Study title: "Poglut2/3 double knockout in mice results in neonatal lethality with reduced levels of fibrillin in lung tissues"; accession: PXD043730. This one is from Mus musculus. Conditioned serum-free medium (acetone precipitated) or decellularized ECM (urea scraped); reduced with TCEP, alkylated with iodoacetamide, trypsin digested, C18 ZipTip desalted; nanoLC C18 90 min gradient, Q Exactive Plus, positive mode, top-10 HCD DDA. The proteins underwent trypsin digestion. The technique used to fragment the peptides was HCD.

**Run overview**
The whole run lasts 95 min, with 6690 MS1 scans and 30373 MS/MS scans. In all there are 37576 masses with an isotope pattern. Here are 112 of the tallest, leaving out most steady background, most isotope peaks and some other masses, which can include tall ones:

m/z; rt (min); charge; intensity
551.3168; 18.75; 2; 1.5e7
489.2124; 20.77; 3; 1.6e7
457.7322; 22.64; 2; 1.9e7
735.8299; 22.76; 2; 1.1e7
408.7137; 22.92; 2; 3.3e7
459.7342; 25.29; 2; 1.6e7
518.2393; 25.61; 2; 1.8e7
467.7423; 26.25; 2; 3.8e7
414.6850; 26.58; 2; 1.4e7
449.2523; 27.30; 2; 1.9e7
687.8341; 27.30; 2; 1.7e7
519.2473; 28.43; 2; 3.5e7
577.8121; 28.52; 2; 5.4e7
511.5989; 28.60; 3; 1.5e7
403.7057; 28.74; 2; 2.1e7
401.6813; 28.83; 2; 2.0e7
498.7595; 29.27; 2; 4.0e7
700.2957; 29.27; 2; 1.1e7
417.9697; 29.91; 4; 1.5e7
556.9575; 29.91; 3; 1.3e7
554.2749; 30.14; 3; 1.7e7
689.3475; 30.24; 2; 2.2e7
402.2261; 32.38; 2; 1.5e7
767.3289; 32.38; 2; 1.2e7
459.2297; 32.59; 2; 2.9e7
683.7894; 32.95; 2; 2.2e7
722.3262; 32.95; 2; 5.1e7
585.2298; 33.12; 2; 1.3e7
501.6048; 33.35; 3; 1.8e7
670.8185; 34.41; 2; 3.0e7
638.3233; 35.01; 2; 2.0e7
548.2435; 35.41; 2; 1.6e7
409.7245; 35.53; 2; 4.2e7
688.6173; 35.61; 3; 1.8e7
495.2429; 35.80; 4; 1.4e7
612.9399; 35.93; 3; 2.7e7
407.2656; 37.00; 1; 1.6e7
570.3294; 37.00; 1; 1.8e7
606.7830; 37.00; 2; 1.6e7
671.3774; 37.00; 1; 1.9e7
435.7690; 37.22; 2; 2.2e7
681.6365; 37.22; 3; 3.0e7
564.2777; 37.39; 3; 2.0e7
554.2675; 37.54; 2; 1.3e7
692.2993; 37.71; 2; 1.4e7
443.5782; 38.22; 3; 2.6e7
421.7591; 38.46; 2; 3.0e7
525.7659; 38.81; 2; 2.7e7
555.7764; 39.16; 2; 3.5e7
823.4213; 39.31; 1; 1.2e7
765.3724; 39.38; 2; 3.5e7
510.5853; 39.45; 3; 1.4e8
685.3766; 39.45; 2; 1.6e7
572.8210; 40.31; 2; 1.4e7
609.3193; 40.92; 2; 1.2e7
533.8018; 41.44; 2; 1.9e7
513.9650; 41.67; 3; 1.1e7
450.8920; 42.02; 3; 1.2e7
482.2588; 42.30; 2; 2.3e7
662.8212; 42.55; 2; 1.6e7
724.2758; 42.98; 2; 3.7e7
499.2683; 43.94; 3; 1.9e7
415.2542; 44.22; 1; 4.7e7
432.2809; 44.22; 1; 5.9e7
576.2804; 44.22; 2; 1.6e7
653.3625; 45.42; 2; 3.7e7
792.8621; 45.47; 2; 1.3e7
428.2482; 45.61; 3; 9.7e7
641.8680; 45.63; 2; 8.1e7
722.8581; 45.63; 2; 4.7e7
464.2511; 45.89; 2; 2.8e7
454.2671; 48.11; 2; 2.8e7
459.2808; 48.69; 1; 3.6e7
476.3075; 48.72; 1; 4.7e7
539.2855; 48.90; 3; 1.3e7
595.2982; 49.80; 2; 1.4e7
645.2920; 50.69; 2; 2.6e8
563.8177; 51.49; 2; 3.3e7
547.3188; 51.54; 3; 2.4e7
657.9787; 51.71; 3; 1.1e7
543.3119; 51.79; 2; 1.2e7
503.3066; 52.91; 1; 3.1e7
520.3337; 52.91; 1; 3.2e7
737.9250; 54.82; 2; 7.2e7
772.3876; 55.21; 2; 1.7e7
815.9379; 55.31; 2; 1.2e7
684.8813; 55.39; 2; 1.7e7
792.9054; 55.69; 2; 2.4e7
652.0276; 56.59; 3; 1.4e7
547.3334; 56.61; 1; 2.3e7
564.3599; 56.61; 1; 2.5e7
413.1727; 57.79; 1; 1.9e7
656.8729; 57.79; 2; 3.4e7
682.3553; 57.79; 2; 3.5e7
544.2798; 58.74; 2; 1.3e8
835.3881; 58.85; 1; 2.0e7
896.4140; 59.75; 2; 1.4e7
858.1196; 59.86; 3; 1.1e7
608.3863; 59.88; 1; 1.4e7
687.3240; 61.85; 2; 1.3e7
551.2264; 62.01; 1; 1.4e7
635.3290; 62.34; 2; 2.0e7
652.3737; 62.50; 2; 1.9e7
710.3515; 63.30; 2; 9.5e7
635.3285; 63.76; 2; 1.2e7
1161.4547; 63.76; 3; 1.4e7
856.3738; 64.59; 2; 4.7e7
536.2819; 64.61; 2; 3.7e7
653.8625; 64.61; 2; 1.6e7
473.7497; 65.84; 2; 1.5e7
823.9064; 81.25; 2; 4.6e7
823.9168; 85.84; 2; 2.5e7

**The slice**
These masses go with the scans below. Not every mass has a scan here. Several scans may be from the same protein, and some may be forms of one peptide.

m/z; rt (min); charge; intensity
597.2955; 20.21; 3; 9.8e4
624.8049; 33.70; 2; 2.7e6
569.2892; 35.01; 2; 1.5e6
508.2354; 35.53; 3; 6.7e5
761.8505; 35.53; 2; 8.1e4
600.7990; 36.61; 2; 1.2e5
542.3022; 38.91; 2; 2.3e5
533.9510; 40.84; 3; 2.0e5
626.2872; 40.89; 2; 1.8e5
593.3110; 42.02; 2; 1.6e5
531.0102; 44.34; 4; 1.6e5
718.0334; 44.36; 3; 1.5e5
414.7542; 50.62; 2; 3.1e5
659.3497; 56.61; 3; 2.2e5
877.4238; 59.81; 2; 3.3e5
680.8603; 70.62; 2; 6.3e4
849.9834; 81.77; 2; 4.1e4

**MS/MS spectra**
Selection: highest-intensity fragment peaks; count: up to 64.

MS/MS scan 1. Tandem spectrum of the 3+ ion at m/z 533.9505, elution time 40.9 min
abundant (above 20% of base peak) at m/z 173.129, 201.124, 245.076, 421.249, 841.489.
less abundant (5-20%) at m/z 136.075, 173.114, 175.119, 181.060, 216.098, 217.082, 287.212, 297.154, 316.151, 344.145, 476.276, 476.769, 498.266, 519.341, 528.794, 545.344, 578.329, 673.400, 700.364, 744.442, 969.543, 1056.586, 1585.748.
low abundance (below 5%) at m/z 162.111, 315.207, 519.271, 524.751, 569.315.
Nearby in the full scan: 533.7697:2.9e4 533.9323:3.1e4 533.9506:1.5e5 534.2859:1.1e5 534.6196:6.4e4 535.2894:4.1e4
Peak identities: 175.119 (y1), 545.344 (y4), 673.400 (y5), 744.442 (y6), 841.489 (y7), 421.249 (y7 2+), 969.543 (y8), 1056.586 (y9), 528.794 (y9 2+), 578.329 (y10 2+), 700.364 (y12 2+), 201.124 (b2), 316.151 (b3), 476.276 (y8-H2O 2+), 476.769 (y8-NH3 2+), 173.129 (a2), 216.098 (int SQ), 217.082 (int DE-CO), 245.076 (int DE), 297.154 (int QPA), 344.145 (int DEV)
Putative peptide: SLDEVSQPAQELKR
Probability correct: 0.99
Source protein: Collagen alpha-3(VI) chain (Col6a3, E9PWQ3)

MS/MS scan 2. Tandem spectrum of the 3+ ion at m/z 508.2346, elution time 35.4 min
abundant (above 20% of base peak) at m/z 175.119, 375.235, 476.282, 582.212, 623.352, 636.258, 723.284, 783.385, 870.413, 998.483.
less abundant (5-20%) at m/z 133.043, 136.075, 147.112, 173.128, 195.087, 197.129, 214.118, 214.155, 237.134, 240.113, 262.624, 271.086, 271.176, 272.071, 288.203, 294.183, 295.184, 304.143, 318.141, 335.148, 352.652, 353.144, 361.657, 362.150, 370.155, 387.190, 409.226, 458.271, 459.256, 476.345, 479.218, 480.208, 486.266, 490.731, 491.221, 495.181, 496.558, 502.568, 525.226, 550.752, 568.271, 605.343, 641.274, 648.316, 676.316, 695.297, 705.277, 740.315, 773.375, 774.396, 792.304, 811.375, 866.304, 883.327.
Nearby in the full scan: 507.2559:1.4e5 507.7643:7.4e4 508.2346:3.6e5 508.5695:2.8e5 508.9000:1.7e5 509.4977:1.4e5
Peak identities: 175.119 (y1), 288.203 (y2), 375.235 (y3), 476.282 (y4), 623.352 (y5), 783.385 (y6), 870.413 (y7), 998.483 (y8), 568.271 (y9 2+), 525.226 (b4), 740.315 (b6), 271.176 (y2-NH3), 458.271 (y4-H2O), 459.256 (y4-NH3), 605.343 (y5-H2O), 490.731 (y8-H2O 2+), 491.221 (y8-NH3 2+), 271.086 (b2-H2O), 272.071 (b2-NH3), 370.155 (b3-H2O), 636.258 (b5-NH3), 318.141 (b5-H2O 2+), 723.284 (b6-NH3), 361.657 (b6-H2O 2+), 362.150 (b6-NH3 2+), 883.327 (b7-NH3), 237.134 (int VH), 133.043 (C(cam) immonium)
Putative peptide: QC[Carbamidomethyl]VHQSC[Carbamidomethyl]FTSLR
Probability correct: 0.99
Source protein: Microfibrillar-associated protein 5 (Mfap5, Q9QZJ6)

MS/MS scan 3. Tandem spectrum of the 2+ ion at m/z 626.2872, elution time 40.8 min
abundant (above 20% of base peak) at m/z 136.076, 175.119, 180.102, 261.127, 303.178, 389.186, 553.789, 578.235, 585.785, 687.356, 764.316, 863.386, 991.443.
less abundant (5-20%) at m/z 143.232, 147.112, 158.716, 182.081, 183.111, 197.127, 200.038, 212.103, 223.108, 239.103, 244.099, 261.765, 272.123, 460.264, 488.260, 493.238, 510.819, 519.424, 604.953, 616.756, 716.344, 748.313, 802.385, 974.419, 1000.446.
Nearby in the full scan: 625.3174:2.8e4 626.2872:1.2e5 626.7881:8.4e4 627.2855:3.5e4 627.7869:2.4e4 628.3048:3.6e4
Peak identities: 175.119 (y1), 303.178 (y2), 578.235 (y4), 764.316 (y5), 863.386 (y6), 991.443 (y7), 261.127 (b2), 389.186 (b3), 974.419 (y7-NH3), 197.127 (b2-CH4SO)
Putative peptide: LM[Oxidation]QVWC[Carbamidomethyl]DQR
Probability correct: 0.99
Source protein: Angiopoietin-related protein 2 (Angptl2, Q9R045)

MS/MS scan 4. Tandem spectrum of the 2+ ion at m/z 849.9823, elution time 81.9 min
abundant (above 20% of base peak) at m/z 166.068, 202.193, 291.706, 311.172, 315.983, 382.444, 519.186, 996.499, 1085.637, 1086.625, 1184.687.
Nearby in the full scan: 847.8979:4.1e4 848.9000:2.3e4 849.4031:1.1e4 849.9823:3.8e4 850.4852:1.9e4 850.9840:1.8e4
Peak identities: 1085.637 (y8), 1184.687 (y9)
Putative peptide: EQLAAVRLYVELHR as its M+2 isotope
Probability correct: 0.25
Lower-ranked matches: something else (0.75)
Source protein: UBX domain-containing protein 1 (Ubxn1, Q922Y1), if the peptide is right

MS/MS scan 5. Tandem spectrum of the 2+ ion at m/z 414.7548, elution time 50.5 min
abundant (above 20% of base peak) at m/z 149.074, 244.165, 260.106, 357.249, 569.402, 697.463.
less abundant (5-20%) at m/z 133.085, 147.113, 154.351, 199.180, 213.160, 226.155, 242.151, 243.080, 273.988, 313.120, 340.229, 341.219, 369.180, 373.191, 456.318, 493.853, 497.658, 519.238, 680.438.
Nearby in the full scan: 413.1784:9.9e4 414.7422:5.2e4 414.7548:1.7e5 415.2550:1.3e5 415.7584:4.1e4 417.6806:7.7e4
Peak identities: 147.113 (y1), 244.165 (y2), 357.249 (y3), 456.318 (y4), 569.402 (y5), 697.463 (y6), 260.106 (b2), 373.191 (b3), 226.155 (y2-H2O), 680.438 (y6-NH3), 243.080 (b2-NH3), 213.160 (int LV), 242.151 (int QL), 341.219 (int QLV)
Putative peptide: MQLVLPK
Probability correct: 0.99
Source protein: Glia-derived nexin (Serpine2, Q07235)

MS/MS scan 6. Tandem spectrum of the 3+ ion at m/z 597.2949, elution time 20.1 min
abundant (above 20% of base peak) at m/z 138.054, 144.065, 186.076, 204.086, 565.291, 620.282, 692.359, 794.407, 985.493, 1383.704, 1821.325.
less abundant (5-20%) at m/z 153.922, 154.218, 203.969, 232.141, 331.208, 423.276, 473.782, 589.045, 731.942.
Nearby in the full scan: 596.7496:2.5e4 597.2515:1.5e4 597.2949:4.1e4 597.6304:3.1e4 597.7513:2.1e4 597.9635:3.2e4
Peak identities: no assignments
Putative peptide: none found

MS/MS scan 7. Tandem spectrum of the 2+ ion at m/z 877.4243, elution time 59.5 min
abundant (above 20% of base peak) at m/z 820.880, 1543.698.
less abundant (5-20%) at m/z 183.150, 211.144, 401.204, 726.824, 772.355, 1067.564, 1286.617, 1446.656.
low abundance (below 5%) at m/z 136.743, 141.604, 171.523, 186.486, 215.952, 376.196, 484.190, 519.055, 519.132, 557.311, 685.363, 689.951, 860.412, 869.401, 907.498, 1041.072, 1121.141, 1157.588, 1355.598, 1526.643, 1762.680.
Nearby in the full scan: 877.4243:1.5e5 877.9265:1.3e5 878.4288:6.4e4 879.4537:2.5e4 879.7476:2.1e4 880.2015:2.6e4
Peak identities: 401.204 (y4), 557.311 (y5), 685.363 (y6), 1286.617 (y11), 1446.656 (y12), 1543.698 (y13), 772.355 (y13 2+), 820.880 (y14 2+), 211.144 (b2), 183.150 (a2), 484.190 (int PPC[Carbamidomethyl]E)
Putative peptide: LPPC[Carbamidomethyl]ENMNLQRPDGL
Probability correct: 0.99
Source protein: Microfibrillar-associated protein 5 (Mfap5, Q9QZJ6)

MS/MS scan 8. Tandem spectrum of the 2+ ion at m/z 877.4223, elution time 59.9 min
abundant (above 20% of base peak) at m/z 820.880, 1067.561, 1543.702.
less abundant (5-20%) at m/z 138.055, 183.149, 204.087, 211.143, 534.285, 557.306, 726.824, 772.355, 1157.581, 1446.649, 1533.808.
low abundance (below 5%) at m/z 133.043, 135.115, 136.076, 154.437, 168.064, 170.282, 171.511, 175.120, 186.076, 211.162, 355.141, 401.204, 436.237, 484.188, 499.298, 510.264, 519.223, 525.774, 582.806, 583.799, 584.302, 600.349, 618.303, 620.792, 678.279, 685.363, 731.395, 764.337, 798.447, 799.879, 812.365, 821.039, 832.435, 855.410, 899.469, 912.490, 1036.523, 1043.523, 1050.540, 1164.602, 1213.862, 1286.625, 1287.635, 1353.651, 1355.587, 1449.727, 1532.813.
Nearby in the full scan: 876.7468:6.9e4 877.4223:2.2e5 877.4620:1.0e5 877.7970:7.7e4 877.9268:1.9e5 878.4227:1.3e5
Same precursor as scan 7 and at about the same time. The peaks in common include scan 7's y4, y5, y6, y11, y12, y13, y13 2+ and y14 2+.
Peak identities: 401.204 (y4), 557.306 (y5), 685.363 (y6), 798.447 (y7), 912.490 (y8), 1043.523 (y9), 1157.581 (y10), 1286.625 (y11), 1446.649 (y12), 1543.702 (y13), 772.355 (y13 2+), 820.880 (y14 2+), 211.143 (b2), 1353.651 (b11), 812.365 (y14-NH3 2+), 183.149 (a2), 484.188 (int PPC[Carbamidomethyl]E), 133.043 (C(cam) immonium), 1287.635 (y11 isotope)
Putative peptide: LPPC[Carbamidomethyl]ENMNLQRPDGL
Probability correct: 0.99
Source protein: Microfibrillar-associated protein 5 (Mfap5, Q9QZJ6)

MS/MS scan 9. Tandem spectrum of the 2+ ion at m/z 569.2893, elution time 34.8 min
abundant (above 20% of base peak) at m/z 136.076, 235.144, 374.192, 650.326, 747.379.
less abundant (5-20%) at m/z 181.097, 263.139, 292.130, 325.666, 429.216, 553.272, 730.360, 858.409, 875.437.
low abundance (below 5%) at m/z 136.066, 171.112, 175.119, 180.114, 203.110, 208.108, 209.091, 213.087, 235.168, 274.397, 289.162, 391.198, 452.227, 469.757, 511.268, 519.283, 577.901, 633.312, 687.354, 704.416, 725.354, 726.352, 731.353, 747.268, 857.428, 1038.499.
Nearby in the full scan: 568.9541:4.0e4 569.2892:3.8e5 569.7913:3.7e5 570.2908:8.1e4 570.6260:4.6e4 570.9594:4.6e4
Peak identities: 175.119 (y1), 289.162 (y2), 452.227 (y3), 553.272 (y4), 650.326 (y5), 325.666 (y5 2+), 747.379 (y6), 374.192 (y6 2+), 875.437 (y7), 1038.499 (y8), 263.139 (b2), 391.198 (b3), 857.428 (y7-H2O), 858.409 (y7-NH3), 429.216 (y7-H2O 2+), 235.144 (a2), 292.130 (int YQ), 136.076 (Y immonium)
Putative peptide: VYQPPTYNR
Probability correct: 0.99
Source protein: Angiopoietin-related protein 2 (Angptl2, Q9R045)

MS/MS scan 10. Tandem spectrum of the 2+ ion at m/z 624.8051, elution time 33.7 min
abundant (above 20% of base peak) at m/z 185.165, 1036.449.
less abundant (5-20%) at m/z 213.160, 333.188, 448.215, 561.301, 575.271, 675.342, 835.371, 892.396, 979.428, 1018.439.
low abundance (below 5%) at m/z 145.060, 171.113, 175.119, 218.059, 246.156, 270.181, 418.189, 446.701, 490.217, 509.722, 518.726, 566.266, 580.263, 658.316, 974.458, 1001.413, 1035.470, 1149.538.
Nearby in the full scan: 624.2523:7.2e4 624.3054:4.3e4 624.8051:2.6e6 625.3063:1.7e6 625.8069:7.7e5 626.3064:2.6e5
Peak identities: 175.119 (y1), 246.156 (y2), 333.188 (y3), 448.215 (y4), 561.301 (y5), 675.342 (y6), 835.371 (y7), 418.189 (y7 2+), 892.396 (y8), 446.701 (y8 2+), 979.428 (y9), 490.217 (y9 2+), 1036.449 (y10), 518.726 (y10 2+), 1149.538 (y11), 575.271 (y11 2+), 213.160 (b2), 270.181 (b3), 658.316 (y6-NH3), 1018.439 (y10-H2O), 509.722 (y10-H2O 2+), 566.266 (y11-H2O 2+), 185.165 (a2), 145.060 (int GS), 171.113 (int IG), 218.059 (int GC[Carbamidomethyl])
Putative peptide: VIGSGC[Carbamidomethyl]NLDSAR
Probability correct: 0.99
Source protein: L-lactate dehydrogenase A chain (Ldha, P06151) (or a close relative)

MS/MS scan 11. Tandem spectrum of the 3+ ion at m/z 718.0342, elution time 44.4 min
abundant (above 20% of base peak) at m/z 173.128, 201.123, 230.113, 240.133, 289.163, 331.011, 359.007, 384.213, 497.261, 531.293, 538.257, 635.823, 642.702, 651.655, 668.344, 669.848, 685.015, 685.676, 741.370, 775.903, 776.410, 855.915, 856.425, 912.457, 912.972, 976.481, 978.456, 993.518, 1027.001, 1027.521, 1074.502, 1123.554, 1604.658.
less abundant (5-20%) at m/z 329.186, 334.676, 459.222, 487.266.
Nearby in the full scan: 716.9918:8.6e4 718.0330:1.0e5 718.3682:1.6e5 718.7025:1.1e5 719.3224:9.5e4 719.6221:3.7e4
Peak identities: 289.163 (y2), 531.293 (y4), 668.344 (y5), 334.676 (y5 2+), 384.213 (y6 2+), 993.518 (y8), 497.261 (y8 2+), 775.903 (y13 2+), 855.915 (y14 2+), 912.457 (y15 2+), 976.481 (y17 2+), 1027.001 (y18 2+), 685.015 (y18 3+), 201.123 (b2), 329.186 (b4), 240.133 (b3-H2O), 173.128 (a2), 230.113 (int TGA), 459.222 (int NSKE), 776.410 (y13 2+ isotope)
Putative peptide: VTGAIC[Carbamidomethyl]VNSKEPEVHLENR
Probability correct: 0.99
Source protein: Angiopoietin-related protein 2 (Angptl2, Q9R045)

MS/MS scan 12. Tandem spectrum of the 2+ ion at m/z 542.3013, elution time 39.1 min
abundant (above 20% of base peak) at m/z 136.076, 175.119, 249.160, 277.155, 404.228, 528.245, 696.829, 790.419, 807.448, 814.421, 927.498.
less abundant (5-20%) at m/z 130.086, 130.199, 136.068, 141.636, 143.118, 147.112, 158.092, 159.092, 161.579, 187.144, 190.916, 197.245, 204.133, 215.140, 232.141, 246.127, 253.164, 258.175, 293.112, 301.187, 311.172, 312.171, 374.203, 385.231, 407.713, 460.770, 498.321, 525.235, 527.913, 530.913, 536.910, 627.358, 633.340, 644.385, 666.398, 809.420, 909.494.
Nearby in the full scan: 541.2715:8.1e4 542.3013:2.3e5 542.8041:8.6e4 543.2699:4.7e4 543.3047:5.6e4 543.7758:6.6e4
Peak identities: no assignments
Putative peptide: unknown

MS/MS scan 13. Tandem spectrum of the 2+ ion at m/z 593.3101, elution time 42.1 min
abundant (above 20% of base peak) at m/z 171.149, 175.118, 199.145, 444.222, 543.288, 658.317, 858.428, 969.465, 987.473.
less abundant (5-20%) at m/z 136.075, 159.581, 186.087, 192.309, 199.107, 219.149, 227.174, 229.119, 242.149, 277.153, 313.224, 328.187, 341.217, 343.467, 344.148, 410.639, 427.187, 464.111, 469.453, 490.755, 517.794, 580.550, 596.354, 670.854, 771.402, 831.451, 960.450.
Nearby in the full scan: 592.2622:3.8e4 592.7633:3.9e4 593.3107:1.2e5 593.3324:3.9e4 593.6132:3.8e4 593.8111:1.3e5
Peak identities: 175.118 (y1), 444.222 (y4), 543.288 (y5), 658.317 (y6), 771.402 (y7), 858.428 (y8), 987.473 (y9), 199.145 (b2), 328.187 (b3), 427.187 (y4-NH3), 969.465 (y9-H2O), 171.149 (a2), 229.119 (int VE)
Putative peptide: VVESLDVGPDR
Probability correct: 0.99
Source protein: Collagen alpha-3(VI) chain (Col6a3, E9PWQ3)

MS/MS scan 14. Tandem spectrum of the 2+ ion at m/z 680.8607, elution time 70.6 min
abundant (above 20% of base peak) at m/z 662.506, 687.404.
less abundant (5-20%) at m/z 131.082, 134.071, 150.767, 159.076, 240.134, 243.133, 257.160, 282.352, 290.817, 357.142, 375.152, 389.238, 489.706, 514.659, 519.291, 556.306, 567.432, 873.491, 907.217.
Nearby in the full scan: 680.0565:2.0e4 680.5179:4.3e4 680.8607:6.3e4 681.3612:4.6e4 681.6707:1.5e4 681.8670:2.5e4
Peak identities: 389.238 (y3), 687.404 (y6), 873.491 (y7), 159.076 (b2), 375.152 (b4), 243.133 (y2-H2O), 357.142 (b4-H2O), 131.082 (a2)
Putative peptide: SADTLWGIQKEL
Probability correct: 0.90
Source protein: L-lactate dehydrogenase A chain (Ldha, P06151)

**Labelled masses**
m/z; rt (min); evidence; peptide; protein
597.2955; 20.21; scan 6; unknown; -
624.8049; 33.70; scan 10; VIGSGC[Carbamidomethyl]NLDSAR; Ldha (or a close relative)
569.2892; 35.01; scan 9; VYQPPTYNR; Angptl2
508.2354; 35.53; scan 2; QC[Carbamidomethyl]VHQSC[Carbamidomethyl]FTSLR; Mfap5
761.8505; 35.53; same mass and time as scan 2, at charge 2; QC[Carbamidomethyl]VHQSC[Carbamidomethyl]FTSLR; Mfap5
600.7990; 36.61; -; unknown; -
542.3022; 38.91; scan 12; unknown; -
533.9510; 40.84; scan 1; SLDEVSQPAQELKR; Col6a3
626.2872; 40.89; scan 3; LM[Oxidation]QVWC[Carbamidomethyl]DQR; Angptl2
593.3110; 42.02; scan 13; VVESLDVGPDR; Col6a3
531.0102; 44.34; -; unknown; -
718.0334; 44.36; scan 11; VTGAIC[Carbamidomethyl]VNSKEPEVHLENR; Angptl2
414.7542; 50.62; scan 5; MQLVLPK; Serpine2
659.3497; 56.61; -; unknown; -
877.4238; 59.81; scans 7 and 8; LPPC[Carbamidomethyl]ENMNLQRPDGL; Mfap5
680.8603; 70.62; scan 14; SADTLWGIQKEL; Ldha
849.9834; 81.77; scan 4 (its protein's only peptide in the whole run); EQLAAVRLYVELHR as its M+2 isotope (only a guess); Ubxn1, if the peptide is right (rests on one peptide)

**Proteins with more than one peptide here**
- Scans 1 and 13: 2 peptides of Collagen alpha-3(VI) chain (Col6a3, E9PWQ3). These scans cover residues 560-573 and 1051-1061 of its 3284 residues.
- Scans 2, 7 and 8: 2 peptides of Microfibrillar-associated protein 5 (Mfap5, Q9QZJ6). These scans cover residues 94-105 and 150-164 of its 164 residues.
- Scans 3, 9 and 11: 3 peptides of Angiopoietin-related protein 2 (Angptl2, Q9R045). These scans cover residues 65-83, 224-232 and 302-310 of its 493 residues.
- Scans 10 and 14: 2 peptides of L-lactate dehydrogenase A chain (Ldha, P06151). These scans cover residues 158-169 and 319-330 of its 332 residues. 1 of the peptides could also come from a close relative.